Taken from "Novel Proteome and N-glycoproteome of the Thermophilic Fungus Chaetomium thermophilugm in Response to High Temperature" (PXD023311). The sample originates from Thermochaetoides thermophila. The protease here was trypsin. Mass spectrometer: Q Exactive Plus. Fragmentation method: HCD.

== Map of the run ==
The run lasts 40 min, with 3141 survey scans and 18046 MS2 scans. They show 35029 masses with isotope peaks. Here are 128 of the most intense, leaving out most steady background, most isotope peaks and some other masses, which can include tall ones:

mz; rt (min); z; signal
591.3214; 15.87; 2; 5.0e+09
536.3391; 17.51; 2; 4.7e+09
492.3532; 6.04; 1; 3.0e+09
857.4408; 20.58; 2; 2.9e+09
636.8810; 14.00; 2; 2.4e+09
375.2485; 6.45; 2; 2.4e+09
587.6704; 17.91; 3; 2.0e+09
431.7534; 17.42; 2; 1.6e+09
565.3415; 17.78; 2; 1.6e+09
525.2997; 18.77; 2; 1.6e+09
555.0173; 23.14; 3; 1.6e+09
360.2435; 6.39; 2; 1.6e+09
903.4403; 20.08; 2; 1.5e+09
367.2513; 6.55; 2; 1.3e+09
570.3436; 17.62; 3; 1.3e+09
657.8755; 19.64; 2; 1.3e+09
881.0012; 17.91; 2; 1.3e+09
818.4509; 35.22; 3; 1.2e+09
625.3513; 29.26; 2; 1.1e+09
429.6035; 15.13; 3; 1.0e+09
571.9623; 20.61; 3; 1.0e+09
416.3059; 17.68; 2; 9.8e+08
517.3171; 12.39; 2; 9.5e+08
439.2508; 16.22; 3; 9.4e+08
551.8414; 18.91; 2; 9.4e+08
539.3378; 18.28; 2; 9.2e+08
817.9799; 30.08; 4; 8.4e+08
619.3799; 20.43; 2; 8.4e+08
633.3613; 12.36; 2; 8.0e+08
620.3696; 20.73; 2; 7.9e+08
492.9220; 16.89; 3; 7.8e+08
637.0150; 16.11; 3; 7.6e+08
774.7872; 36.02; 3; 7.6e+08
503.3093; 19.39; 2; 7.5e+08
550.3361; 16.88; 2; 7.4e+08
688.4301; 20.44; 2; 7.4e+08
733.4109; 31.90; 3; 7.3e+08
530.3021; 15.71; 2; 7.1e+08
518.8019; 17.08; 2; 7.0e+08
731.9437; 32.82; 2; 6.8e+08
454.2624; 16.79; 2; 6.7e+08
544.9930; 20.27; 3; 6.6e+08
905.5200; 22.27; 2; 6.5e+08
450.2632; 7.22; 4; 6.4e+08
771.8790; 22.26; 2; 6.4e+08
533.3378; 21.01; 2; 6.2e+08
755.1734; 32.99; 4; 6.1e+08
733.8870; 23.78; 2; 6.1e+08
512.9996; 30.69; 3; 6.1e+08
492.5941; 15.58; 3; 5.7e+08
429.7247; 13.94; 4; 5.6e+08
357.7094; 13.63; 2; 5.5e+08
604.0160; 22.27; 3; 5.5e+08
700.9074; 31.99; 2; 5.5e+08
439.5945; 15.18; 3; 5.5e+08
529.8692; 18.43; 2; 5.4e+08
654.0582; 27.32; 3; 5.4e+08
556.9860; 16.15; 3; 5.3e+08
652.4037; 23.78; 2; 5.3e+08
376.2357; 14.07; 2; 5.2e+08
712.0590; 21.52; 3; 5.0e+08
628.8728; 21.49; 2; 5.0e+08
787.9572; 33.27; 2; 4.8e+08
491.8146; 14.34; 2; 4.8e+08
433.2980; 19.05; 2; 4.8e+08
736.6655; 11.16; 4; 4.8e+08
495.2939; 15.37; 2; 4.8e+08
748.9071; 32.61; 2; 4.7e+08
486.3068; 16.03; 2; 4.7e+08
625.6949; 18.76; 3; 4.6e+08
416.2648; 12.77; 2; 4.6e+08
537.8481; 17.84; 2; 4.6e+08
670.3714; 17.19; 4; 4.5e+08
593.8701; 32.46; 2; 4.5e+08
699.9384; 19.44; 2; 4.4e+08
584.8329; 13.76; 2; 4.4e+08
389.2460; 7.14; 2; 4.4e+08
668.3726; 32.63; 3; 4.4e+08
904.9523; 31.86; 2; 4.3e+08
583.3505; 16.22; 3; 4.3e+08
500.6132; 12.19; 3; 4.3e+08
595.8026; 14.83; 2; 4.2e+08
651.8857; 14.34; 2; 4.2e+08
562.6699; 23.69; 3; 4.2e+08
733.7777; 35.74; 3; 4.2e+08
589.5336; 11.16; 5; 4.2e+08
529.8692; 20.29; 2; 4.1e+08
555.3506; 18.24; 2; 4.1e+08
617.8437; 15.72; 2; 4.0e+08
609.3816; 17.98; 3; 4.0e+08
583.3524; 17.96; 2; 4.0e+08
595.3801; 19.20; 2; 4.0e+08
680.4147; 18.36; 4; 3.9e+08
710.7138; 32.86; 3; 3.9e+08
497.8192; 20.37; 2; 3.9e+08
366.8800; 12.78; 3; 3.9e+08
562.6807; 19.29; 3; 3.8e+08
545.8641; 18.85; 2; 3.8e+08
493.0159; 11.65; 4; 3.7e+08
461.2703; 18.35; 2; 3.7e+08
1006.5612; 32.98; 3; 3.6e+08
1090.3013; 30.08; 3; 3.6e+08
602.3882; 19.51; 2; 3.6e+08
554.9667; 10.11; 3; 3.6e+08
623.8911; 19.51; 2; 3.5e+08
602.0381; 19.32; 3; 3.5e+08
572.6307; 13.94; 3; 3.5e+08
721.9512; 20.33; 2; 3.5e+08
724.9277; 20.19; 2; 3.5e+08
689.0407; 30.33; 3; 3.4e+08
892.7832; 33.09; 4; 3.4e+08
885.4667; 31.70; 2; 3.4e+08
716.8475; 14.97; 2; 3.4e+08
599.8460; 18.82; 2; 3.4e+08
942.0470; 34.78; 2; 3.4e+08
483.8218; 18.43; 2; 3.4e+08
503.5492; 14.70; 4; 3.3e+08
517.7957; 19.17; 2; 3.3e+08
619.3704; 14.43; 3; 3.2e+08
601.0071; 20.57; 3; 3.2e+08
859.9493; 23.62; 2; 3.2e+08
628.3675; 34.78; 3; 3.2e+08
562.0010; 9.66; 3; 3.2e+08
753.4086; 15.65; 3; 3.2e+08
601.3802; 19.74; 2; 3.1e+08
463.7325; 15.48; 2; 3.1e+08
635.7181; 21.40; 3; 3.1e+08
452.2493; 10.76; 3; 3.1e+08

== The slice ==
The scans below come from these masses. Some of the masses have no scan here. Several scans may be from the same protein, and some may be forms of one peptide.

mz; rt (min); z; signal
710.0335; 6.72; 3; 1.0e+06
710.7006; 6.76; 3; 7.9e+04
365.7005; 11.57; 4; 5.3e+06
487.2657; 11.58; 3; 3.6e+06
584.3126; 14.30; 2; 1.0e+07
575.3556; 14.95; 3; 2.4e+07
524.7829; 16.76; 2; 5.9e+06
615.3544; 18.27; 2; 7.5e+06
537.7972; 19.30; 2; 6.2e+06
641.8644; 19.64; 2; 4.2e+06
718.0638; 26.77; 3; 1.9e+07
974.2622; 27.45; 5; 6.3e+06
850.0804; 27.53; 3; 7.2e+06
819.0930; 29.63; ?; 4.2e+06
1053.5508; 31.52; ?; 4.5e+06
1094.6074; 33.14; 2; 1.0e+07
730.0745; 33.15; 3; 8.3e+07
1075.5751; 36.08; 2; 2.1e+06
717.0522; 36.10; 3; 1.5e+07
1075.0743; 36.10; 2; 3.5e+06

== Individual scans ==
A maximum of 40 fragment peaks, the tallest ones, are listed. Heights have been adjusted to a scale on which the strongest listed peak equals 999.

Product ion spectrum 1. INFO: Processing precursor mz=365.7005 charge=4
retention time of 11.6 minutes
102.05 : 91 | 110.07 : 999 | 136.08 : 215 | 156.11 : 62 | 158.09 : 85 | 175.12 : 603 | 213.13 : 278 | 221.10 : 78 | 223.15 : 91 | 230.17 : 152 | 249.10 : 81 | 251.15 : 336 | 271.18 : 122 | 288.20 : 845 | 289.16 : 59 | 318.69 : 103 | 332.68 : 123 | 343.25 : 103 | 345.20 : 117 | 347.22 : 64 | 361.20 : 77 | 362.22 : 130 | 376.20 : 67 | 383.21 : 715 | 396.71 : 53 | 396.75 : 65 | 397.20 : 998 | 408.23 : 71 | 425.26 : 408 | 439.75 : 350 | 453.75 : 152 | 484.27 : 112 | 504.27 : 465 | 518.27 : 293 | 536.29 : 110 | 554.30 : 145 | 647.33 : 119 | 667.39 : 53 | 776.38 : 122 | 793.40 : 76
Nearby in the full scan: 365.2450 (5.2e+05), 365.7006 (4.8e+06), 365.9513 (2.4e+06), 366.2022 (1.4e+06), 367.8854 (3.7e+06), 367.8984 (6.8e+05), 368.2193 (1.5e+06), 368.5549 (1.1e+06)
Ion assignments: 175.12 is y1, 288.20 is y2, 425.26 is y3, 213.13 is y3^2+, 554.30 is y4, 667.39 is y5, 345.20 is b1, 251.15 is b2^2+, 332.68 is b3^2+, 793.40 is b4, 397.20 is b4^2+, 453.75 is b5^2+, 518.27 is b6^2+, 158.09 is y1-NH3, 271.18 is y2-NH3, 408.23 is y3-NH3, 536.29 is y4-H2O, 484.27 is b2-NH3, 647.33 is b3-NH3, 776.38 is b4-NH3, 361.20 is prec-H2O^4+, 102.05 is imm E, 110.07 is imm H, 136.08 is imm Y, 230.17 is tag ion
Putative IDs: {"[+229.1629]-DRYELEHIR": 0.99}

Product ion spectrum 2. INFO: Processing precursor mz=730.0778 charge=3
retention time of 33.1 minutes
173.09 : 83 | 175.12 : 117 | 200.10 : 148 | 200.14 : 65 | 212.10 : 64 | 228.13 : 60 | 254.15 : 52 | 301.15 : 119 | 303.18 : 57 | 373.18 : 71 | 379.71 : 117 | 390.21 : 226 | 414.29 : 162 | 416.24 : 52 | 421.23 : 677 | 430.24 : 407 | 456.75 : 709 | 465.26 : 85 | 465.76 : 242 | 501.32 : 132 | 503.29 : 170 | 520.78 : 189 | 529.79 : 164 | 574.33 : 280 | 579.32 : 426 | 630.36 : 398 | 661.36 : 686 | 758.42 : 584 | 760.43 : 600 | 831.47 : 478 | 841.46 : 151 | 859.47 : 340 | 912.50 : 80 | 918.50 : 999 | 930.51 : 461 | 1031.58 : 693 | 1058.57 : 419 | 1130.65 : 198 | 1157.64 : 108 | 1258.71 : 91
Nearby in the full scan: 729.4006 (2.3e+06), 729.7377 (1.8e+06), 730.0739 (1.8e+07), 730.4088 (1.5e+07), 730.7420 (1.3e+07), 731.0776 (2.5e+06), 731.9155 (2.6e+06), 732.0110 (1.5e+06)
Ion assignments: 175.12 is y1, 303.18 is y2, 390.21 is y3, 503.29 is y4, 574.33 is y5, 661.36 is y6, 760.43 is y7, 831.47 is y8, 416.24 is y8^2+, 918.50 is y9, 1031.58 is y10, 1130.65 is y11, 1258.71 is y12, 414.29 is b2, 501.32 is b3, 630.36 is b4, 758.42 is b5, 859.47 is b6, 930.51 is b7, 1058.57 is b8, 1157.64 is b9, 373.18 is y3-NH3, 841.46 is b6-H2O, 912.50 is b7-H2O, 173.09 is int. TA, 200.10 is int. AQ, 200.14 is int. QV-CO, 228.13 is int. QV, 301.15 is int. QTA
Putative IDs: {"[+229.1629]-AISEQTAQVLSAVSAISQR": 0.99}

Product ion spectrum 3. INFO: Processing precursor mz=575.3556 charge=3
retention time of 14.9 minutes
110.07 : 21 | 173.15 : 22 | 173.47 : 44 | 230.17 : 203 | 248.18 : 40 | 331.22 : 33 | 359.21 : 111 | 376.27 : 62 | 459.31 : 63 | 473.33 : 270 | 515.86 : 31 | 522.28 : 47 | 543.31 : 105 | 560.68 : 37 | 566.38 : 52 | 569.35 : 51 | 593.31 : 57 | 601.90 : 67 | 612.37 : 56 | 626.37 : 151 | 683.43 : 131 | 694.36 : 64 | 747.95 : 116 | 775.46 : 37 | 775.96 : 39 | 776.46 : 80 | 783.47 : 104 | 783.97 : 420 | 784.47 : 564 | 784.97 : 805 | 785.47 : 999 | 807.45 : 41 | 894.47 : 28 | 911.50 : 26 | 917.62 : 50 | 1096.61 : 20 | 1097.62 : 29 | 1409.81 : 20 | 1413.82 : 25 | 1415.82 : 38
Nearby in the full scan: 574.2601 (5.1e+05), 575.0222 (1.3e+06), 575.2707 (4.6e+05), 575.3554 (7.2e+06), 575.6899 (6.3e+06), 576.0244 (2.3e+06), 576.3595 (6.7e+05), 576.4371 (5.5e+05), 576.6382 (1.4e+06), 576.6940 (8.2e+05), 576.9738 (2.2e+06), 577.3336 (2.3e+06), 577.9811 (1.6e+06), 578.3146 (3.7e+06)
Ion assignments: 376.27 is y1, 473.33 is y2, 917.62 is y4, 459.31 is y4^2+, 515.86 is y5^2+, 566.38 is y6^2+, 601.90 is y7^2+, 683.43 is y8^2+, 359.21 is b1, 522.28 is b2, 593.31 is b3, 694.36 is b4, 807.45 is b5, 894.47 is b6, 626.37 is b7^2+, 331.22 is a1, 569.35 is prec-H2O^3+, 230.17 is tag ion
Putative IDs: {"[+229.1629]-EYATISK[+229.1629]PK[+229.1629]": 0.99}

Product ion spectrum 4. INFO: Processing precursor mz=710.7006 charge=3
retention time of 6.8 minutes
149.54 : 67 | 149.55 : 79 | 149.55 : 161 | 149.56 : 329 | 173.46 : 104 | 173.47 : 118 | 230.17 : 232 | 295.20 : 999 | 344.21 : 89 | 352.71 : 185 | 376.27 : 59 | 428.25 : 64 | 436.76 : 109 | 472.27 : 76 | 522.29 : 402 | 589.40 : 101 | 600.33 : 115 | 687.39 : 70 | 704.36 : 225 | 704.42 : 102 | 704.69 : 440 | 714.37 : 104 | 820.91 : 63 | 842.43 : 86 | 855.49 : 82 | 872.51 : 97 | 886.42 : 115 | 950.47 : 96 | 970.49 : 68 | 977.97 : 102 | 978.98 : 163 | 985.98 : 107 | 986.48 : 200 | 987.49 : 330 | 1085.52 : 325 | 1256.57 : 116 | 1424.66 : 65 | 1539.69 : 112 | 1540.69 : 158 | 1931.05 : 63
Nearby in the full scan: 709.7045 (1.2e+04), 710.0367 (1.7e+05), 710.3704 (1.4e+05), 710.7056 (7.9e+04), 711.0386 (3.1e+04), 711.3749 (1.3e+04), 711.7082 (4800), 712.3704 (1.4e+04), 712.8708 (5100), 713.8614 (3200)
Ion assignments: 376.27 is y1, 589.40 is y3, 295.20 is y3^2+, 704.42 is y4, 352.71 is y4^2+, 872.51 is y6, 436.76 is y6^2+, 522.29 is y8^2+, 344.21 is b1, 472.27 is b2, 600.33 is b3, 714.37 is b4, 842.43 is b5, 970.49 is b6, 1085.52 is b7, 1256.57 is b9, 1424.66 is b11, 1539.69 is b12, 687.39 is y4-NH3, 855.49 is y6-NH3, 428.25 is y6-NH3^2+, 704.36 is prec-NH3^3+, 230.17 is tag ion, 704.69 is prec-NH3^3+ isotope, 1540.69 is b12 isotope
Putative IDs: {"[+229.1629]-NQQNQQDGNPAN[+0.9840]GRK[+229.1629] at M+2": 0.90}

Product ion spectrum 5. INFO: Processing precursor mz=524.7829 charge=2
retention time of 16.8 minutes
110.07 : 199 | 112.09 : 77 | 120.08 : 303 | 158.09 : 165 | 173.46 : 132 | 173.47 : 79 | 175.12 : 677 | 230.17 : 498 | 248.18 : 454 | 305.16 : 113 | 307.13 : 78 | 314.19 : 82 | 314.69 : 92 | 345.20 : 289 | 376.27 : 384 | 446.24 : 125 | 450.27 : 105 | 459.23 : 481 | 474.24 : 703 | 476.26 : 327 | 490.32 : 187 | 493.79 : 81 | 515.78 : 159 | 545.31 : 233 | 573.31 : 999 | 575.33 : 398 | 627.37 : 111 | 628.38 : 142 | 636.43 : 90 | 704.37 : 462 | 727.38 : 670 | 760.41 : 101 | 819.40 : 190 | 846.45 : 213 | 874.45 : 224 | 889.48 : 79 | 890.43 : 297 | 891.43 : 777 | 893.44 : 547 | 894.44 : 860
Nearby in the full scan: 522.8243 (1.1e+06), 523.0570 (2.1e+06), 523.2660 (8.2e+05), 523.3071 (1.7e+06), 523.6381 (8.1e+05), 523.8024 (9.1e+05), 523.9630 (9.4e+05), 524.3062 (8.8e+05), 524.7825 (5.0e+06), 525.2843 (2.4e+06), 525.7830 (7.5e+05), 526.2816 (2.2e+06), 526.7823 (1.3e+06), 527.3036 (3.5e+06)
Ion assignments: 175.12 is y1, 476.26 is y4, 575.33 is y5, 704.37 is y6, 345.20 is b1, 474.24 is b2, 573.31 is b3, 727.38 is b5, 874.45 is b6, 158.09 is y1-NH3, 305.16 is y2-NH3, 459.23 is y4-NH3, 446.24 is a2, 545.31 is a3, 846.45 is a6, 515.78 is prec-H2O^2+, 112.09 is imm R-NH3, 120.08 is imm F, 230.17 is tag ion
Putative IDs: {"[+229.1629]-DEVPGFR": 0.99}

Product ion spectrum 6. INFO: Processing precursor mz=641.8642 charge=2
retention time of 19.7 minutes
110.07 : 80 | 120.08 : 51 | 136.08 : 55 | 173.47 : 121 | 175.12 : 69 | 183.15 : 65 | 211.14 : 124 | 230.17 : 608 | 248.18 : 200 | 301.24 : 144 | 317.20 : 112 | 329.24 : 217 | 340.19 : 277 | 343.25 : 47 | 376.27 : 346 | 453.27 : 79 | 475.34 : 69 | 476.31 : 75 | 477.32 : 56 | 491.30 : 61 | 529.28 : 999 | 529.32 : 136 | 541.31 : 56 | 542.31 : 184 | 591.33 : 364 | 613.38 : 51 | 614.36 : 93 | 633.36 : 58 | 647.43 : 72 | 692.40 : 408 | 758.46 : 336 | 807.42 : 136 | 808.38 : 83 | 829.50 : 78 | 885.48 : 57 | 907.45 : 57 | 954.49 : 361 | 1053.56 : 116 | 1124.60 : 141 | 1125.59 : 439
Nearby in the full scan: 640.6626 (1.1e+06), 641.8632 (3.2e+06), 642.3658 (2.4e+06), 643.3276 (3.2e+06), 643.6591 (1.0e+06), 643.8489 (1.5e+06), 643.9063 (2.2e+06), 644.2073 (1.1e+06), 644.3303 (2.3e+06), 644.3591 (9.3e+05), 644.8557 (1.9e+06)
Ion assignments: 376.27 is y1, 475.34 is y2, 692.40 is y4, 807.42 is y5, 954.49 is y6, 329.24 is b1, 476.31 is b2, 591.33 is b3, 907.45 is b6, 301.24 is a1, 120.08 is imm F, 230.17 is tag ion
Putative IDs: {"[+229.1629]-VFDGC[+57.0215]VK[+229.1629]": 0.99}

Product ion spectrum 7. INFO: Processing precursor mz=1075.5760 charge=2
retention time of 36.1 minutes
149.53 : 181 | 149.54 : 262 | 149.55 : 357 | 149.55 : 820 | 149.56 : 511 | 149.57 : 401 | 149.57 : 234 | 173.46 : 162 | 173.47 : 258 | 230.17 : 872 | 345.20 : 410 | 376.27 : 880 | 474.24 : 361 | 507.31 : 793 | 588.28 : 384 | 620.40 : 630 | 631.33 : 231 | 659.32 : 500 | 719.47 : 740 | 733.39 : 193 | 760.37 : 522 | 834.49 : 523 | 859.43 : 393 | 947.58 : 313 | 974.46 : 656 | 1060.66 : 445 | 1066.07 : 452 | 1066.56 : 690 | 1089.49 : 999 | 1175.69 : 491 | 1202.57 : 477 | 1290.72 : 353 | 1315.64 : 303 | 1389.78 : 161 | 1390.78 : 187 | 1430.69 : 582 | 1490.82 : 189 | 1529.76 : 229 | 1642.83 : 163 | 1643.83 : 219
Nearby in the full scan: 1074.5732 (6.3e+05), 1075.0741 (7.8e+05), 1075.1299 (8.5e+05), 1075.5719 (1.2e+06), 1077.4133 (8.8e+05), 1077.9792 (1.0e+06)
Ion assignments: 376.27 is y1, 507.31 is y2, 620.40 is y3, 719.47 is y4, 834.49 is y5, 947.58 is y6, 1060.66 is y7, 1175.69 is y8, 1290.72 is y9, 1389.78 is y10, 1490.82 is y11, 345.20 is b1, 474.24 is b2, 588.28 is b3, 659.32 is b4, 760.37 is b5, 859.43 is b6, 974.46 is b7, 1089.49 is b8, 1202.57 is b9, 1315.64 is b10, 1430.69 is b11, 1529.76 is b12, 1642.83 is b13, 631.33 is a4, 1066.07 is prec-H2O^2+, 1066.56 is prec-NH3^2+, 230.17 is tag ion, 1390.78 is y10 isotope, 1643.83 is b13 isotope
Putative IDs: {"[+229.1629]-DENATVDDLIDVIMK[+229.1629] at M+1": 0.99}

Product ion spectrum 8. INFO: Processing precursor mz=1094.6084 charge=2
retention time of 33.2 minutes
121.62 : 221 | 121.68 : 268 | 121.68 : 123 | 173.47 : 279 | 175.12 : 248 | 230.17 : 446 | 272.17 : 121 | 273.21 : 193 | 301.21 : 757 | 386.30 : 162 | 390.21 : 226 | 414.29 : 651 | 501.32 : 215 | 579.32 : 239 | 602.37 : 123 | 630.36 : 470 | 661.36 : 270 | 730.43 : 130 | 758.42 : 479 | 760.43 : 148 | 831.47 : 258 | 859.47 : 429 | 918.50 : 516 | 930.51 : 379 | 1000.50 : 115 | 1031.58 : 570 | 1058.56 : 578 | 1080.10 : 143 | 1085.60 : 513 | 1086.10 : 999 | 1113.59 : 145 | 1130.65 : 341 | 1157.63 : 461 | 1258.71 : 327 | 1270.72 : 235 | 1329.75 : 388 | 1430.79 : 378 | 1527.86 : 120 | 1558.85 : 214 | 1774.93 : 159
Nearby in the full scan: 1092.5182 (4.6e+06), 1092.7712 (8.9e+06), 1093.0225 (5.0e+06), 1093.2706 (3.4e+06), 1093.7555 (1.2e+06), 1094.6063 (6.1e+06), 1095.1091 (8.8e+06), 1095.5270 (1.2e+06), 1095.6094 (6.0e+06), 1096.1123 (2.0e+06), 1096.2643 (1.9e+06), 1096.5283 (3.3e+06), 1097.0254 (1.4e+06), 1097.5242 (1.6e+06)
The same neutral mass as scan 2, in a different charge state and at about the same time. Recurring here: scan 2's y3, y6, y7, y8, y9, y10, y11 and y12.
Ion assignments: 175.12 is y1, 390.21 is y3, 661.36 is y6, 760.43 is y7, 831.47 is y8, 918.50 is y9, 1031.58 is y10, 1130.65 is y11, 1258.71 is y12, 1329.75 is y13, 1430.79 is y14, 1558.85 is y15, 1774.93 is y17, 301.21 is b1, 414.29 is b2, 501.32 is b3, 630.36 is b4, 758.42 is b5, 859.47 is b6, 930.51 is b7, 1058.56 is b8, 1157.63 is b9, 1270.72 is b10, 1527.86 is b13, 273.21 is a1, 386.30 is a2, 602.37 is a4, 730.43 is a5, 1085.60 is prec-H2O^2+, 1086.10 is prec-NH3^2+, 230.17 is tag ion
Putative IDs: {"[+229.1629]-AISEQTAQVLSAVSAISQR": 0.99}

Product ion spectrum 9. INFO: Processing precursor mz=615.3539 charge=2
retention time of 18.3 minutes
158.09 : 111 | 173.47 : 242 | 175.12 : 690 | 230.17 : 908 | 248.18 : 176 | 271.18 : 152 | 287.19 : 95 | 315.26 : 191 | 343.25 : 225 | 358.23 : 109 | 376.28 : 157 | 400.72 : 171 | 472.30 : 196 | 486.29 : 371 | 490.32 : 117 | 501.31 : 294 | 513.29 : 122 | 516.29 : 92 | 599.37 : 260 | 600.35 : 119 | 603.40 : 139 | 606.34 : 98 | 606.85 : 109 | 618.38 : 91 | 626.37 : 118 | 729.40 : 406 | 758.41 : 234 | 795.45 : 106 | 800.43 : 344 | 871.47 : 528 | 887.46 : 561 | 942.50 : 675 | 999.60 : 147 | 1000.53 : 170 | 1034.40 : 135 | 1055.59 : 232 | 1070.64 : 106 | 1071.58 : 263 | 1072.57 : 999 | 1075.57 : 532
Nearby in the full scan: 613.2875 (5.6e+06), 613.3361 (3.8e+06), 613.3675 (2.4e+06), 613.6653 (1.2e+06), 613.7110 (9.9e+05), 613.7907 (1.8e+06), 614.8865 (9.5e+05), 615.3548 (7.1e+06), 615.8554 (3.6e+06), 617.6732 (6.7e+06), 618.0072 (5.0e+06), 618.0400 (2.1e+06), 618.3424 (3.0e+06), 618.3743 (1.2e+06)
Ion assignments: 175.12 is y1, 501.31 is y5, 758.41 is y7, 887.46 is y8, 343.25 is b1, 472.30 is b2, 600.35 is b3, 729.40 is b4, 800.43 is b5, 871.47 is b6, 942.50 is b7, 1055.59 is b8, 158.09 is y1-NH3, 271.18 is y2-NH3, 315.26 is a1, 606.85 is prec-NH3^2+, 230.17 is tag ion
Putative IDs: {"[+229.1629]-LEQEAAAIR": 0.75, "[+229.1629]-IEQEAAALR": 0.25}
The sequence fits with Ile and with Leu.

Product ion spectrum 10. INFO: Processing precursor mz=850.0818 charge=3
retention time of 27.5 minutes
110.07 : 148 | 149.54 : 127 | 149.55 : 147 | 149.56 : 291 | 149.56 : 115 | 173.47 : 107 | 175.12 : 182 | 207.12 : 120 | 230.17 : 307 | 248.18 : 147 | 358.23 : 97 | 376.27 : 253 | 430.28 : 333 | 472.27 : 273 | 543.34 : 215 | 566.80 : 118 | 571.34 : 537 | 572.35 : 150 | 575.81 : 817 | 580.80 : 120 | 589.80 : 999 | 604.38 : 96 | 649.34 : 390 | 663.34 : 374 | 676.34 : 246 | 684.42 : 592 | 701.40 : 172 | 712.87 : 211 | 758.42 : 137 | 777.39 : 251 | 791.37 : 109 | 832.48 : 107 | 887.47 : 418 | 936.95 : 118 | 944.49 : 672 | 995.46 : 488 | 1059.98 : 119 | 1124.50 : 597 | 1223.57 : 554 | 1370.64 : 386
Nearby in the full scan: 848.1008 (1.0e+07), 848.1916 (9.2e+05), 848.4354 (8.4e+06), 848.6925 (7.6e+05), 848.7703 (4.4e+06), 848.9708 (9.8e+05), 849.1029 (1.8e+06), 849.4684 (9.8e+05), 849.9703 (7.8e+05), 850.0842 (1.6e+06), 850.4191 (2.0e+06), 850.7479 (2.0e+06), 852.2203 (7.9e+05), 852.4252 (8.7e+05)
Ion assignments: 175.12 is y1, 430.28 is y4, 676.34 is y6, 791.37 is y7, 995.46 is y9, 1124.50 is y10, 1223.57 is y11, 1370.64 is y12, 701.40 is b5, 758.42 is b6, 887.47 is b7, 944.49 is b8, 589.80 is b10^2+, 663.34 is b11^2+, 712.87 is b12^2+, 777.39 is b13^2+, 936.95 is b16^2+, 1059.98 is b18^2+, 580.80 is b10-H2O^2+, 110.07 is imm H, 230.17 is tag ion
Putative IDs: {"[+229.1629]-LGTAEGEGPHFVEGFDMDAAIR": 0.99}

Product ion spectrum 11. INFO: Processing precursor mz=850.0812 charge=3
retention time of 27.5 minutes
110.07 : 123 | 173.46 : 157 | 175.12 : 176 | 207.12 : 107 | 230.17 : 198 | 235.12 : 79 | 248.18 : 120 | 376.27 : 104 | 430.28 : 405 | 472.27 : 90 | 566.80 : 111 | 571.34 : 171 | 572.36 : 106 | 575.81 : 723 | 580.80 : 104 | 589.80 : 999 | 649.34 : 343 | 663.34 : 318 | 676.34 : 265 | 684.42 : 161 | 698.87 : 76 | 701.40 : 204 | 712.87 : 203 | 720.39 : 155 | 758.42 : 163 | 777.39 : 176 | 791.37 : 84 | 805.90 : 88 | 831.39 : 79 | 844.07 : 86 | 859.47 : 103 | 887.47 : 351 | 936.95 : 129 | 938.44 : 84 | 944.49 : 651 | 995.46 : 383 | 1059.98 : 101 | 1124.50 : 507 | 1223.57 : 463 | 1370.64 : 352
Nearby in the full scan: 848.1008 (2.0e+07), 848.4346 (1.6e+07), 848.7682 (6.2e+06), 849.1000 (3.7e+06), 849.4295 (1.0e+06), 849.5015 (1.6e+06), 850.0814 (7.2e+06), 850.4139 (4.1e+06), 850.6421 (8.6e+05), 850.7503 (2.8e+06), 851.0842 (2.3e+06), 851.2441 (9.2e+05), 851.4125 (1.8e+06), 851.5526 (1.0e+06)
The same precursor as scan 10 and at about the same time. Recurring here: scan 10's y1, y4, y6, y7, y9, y10, y11 and y12.
Ion assignments: 175.12 is y1, 430.28 is y4, 676.34 is y6, 791.37 is y7, 938.44 is y8, 995.46 is y9, 1124.50 is y10, 1223.57 is y11, 1370.64 is y12, 831.39 is y15^2+, 572.36 is b4, 701.40 is b5, 758.42 is b6, 887.47 is b7, 944.49 is b8, 589.80 is b10^2+, 663.34 is b11^2+, 712.87 is b12^2+, 777.39 is b13^2+, 805.90 is b14^2+, 936.95 is b16^2+, 1059.98 is b18^2+, 580.80 is b10-H2O^2+, 859.47 is a7, 844.07 is prec-H2O^3+, 207.12 is int. PH-CO, 235.12 is int. PH, 110.07 is imm H, 230.17 is tag ion
Putative IDs: {"[+229.1629]-LGTAEGEGPHFVEGFDMDAAIR": 0.99}

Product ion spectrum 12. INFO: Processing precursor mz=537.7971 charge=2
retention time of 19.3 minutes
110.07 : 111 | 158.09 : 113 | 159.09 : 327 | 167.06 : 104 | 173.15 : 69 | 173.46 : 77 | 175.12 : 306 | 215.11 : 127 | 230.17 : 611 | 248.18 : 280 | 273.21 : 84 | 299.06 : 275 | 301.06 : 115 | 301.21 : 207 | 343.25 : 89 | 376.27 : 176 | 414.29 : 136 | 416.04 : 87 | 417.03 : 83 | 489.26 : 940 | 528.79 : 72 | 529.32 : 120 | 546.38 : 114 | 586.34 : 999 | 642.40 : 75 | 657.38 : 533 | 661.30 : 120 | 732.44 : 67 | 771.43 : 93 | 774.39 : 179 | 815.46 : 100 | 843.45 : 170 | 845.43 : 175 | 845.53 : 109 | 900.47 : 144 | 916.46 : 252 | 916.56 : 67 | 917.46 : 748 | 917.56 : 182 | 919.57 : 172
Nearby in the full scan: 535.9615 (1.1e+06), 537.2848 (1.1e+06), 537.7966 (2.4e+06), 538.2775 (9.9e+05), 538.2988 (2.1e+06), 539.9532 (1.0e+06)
Ion assignments: 175.12 is y1, 489.26 is y4, 661.30 is y6, 774.39 is y7, 301.21 is b1, 414.29 is b2, 586.34 is b4, 657.38 is b5, 843.45 is b6, 900.47 is b7, 158.09 is y1-NH3, 215.11 is y2-NH3, 273.21 is a1, 815.46 is a6, 528.79 is prec-H2O^2+, 159.09 is imm W, 230.17 is tag ion
Putative IDs: {"[+229.1629]-ALGDAWGR": 0.99}

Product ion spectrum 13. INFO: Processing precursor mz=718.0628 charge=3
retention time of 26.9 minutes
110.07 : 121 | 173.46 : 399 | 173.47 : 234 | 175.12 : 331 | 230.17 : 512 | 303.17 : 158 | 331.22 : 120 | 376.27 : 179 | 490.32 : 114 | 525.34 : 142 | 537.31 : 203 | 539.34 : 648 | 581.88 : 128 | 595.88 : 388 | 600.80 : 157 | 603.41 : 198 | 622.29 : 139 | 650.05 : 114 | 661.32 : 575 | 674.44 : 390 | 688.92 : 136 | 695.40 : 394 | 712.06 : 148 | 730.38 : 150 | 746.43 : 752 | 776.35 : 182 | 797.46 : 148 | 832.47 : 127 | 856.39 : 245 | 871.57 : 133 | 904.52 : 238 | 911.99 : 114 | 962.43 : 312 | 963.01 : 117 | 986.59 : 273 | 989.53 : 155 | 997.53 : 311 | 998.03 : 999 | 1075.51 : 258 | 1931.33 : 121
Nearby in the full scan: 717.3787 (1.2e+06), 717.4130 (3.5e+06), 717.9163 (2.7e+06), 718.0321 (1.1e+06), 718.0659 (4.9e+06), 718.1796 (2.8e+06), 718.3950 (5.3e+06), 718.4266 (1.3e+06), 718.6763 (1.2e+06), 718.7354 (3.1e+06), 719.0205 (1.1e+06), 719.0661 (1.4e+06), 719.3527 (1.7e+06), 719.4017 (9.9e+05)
Ion assignments: 175.12 is y1, 661.32 is y6, 776.35 is y7, 962.43 is y8, 1075.51 is y9, 331.22 is b1, 539.34 is b5^2+, 595.88 is b6^2+, 688.92 is b7^2+, 746.43 is b8^2+, 832.47 is b10^2+, 989.53 is b13^2+, 712.06 is prec-H2O^3+, 230.17 is tag ion
Putative IDs: {"[+229.1629]-TIK[+229.1629]FEIWDTAGQER": 0.99}

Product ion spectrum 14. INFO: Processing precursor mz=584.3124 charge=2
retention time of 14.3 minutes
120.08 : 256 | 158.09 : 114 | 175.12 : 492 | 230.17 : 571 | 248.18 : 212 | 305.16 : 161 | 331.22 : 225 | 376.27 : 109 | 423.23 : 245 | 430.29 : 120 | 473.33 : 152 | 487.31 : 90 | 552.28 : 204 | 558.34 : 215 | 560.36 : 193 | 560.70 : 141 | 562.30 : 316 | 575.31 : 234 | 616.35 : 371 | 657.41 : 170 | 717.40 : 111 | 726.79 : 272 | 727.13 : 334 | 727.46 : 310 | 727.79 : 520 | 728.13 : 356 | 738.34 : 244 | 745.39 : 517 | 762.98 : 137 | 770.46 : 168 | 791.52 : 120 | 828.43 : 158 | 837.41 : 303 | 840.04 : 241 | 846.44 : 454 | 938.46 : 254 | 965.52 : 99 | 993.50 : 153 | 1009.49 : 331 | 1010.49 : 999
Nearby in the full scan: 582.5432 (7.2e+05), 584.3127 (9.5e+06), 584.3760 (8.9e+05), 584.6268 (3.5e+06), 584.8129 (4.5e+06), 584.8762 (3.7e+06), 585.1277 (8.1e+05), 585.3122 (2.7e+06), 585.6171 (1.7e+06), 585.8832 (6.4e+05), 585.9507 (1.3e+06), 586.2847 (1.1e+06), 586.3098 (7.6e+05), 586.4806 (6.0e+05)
Ion assignments: 175.12 is y1, 423.23 is y3, 552.28 is y4, 738.34 is y6, 837.41 is y7, 331.22 is b1, 430.29 is b2, 487.31 is b3, 616.35 is b4, 745.39 is b5, 846.44 is b6, 993.50 is b7, 158.09 is y1-NH3, 305.16 is y2-NH3, 828.43 is b6-H2O, 717.40 is a5, 965.52 is a7, 575.31 is prec-H2O^2+, 120.08 is imm F, 230.17 is tag ion
Putative IDs: {"[+229.1629]-TVGEETFR": 0.99}

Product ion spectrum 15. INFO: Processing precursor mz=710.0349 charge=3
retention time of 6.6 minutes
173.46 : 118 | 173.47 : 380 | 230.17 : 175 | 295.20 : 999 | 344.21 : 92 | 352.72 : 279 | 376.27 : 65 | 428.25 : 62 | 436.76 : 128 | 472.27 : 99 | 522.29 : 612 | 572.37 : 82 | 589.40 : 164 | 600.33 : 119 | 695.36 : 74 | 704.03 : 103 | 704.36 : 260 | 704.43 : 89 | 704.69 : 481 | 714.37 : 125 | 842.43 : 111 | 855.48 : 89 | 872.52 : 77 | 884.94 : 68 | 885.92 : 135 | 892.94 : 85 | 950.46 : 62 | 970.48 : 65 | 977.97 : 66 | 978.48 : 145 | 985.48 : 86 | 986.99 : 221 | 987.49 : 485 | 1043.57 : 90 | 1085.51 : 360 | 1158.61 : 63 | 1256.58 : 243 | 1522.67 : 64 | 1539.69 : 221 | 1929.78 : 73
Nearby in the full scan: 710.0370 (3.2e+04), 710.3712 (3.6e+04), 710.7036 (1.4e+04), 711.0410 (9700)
Ion assignments: 376.27 is y1, 589.40 is y3, 295.20 is y3^2+, 704.43 is y4, 352.72 is y4^2+, 872.52 is y6, 436.76 is y6^2+, 1043.57 is y8, 522.29 is y8^2+, 1158.61 is y9, 892.94 is y14^2+, 344.21 is b1, 472.27 is b2, 600.33 is b3, 714.37 is b4, 842.43 is b5, 970.48 is b6, 1085.51 is b7, 1256.58 is b9, 1539.69 is b12, 572.37 is y3-NH3, 855.48 is y6-NH3, 428.25 is y6-NH3^2+, 1522.67 is b12-NH3, 704.03 is prec-H2O^3+, 704.36 is prec-NH3^3+, 230.17 is tag ion, 704.69 is prec-NH3^3+ isotope
Putative IDs: {"[+229.1629]-NQQNQQDGNPAN[+0.9840]GRK[+229.1629]": 0.99}

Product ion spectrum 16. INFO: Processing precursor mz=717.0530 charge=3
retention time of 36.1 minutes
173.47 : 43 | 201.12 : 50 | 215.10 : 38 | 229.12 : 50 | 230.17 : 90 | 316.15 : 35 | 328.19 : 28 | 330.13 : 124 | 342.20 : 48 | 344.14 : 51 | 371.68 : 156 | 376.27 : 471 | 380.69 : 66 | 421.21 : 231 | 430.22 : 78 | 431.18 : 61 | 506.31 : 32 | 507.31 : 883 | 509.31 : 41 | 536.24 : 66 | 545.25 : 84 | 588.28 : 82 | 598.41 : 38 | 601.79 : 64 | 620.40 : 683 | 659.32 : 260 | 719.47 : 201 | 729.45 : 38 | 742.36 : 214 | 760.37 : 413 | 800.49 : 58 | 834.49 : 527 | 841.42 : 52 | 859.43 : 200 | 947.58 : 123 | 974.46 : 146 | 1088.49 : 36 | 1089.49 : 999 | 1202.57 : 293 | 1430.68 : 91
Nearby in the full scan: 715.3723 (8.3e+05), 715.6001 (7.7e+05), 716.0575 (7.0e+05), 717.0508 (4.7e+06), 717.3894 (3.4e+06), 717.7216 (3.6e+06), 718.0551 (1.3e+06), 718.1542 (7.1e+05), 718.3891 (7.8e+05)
Ion assignments: 376.27 is y1, 507.31 is y2, 620.40 is y3, 719.47 is y4, 834.49 is y5, 947.58 is y6, 588.28 is b3, 659.32 is b4, 760.37 is b5, 859.43 is b6, 974.46 is b7, 1089.49 is b8, 1202.57 is b9, 1430.68 is b11, 742.36 is b5-H2O, 841.42 is b6-H2O, 201.12 is int. TV, 215.10 is int. VD, 229.12 is int. DL, 316.15 is int. TVD, 328.19 is int. IDV, 330.13 is int. VDD, 342.20 is int. DLI, 344.14 is int. DDL, 431.18 is int. TVDD, 230.17 is tag ion
Putative IDs: {"[+229.1629]-DENATVDDLIDVIMK[+229.1629]": 0.99}

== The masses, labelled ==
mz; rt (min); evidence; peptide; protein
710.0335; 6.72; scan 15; [+229.1629]-NQQNQQDGNPAN[+0.9840]GRK[+229.1629]; GYF domain-containing protein (G0SG34)
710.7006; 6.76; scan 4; [+229.1629]-NQQNQQDGNPAN[+0.9840]GRK[+229.1629] at M+2; GYF domain-containing protein (G0SG34)
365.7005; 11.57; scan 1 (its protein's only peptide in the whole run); [+229.1629]-DRYELEHIR; Uncharacterized protein (G0RZI0) (rests on one peptide)
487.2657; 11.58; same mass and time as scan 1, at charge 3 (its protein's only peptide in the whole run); [+229.1629]-DRYELEHIR; Uncharacterized protein (G0RZI0) (rests on one peptide)
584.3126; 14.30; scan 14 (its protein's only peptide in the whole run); [+229.1629]-TVGEETFR; Threonine dehydratase (G0SAX5) (rests on one peptide)
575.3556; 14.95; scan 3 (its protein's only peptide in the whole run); [+229.1629]-EYATISK[+229.1629]PK[+229.1629]; Ribosomal protein l34-like protein (G0SFN0) (rests on one peptide)
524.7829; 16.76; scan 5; [+229.1629]-DEVPGFR; GYF domain-containing protein (G0SG34)
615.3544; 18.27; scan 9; [+229.1629]-LEQEAAAIR (I or L uncertain); GYF domain-containing protein (G0SG34)
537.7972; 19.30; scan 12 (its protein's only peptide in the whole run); [+229.1629]-ALGDAWGR; Uncharacterized protein (G0S1W9) (rests on one peptide)
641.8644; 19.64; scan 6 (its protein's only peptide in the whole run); [+229.1629]-VFDGC[+57.0215]VK[+229.1629]; GTPase-like protein (G0S9R9) (rests on one peptide)
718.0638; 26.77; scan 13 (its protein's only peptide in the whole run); [+229.1629]-TIK[+229.1629]FEIWDTAGQER; Vacuolar protein sorting-associated protein 21-like protein (G0SHN0) (rests on one peptide)
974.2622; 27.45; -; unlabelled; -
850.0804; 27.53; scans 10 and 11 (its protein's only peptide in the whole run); [+229.1629]-LGTAEGEGPHFVEGFDMDAAIR; Putative GTPase-activating protein (G0SFI1) (rests on one peptide)
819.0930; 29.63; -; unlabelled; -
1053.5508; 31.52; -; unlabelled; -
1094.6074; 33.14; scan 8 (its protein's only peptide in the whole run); [+229.1629]-AISEQTAQVLSAVSAISQR; Uncharacterized protein (G0S7T6) (rests on one peptide)
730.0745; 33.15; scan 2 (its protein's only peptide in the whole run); [+229.1629]-AISEQTAQVLSAVSAISQR; Uncharacterized protein (G0S7T6) (rests on one peptide)
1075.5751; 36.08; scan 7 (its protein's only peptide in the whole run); [+229.1629]-DENATVDDLIDVIMK[+229.1629] at M+1; Putative GTP-binding protein (G0S7S6) (rests on one peptide)
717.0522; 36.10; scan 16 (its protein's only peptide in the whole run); [+229.1629]-DENATVDDLIDVIMK[+229.1629]; Putative GTP-binding protein (G0S7S6) (rests on one peptide)
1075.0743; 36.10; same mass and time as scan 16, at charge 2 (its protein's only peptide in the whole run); [+229.1629]-DENATVDDLIDVIMK[+229.1629]; Putative GTP-binding protein (G0S7S6) (rests on one peptide)

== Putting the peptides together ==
- Scans 4, 5, 9 and 15: 3 peptides of GYF domain-containing protein (CTHT_0064880, G0SG34, Chaetomium thermophilum). These scans cover residues 210-224, 1208-1216 and 1490-1496 of its 1505 residues.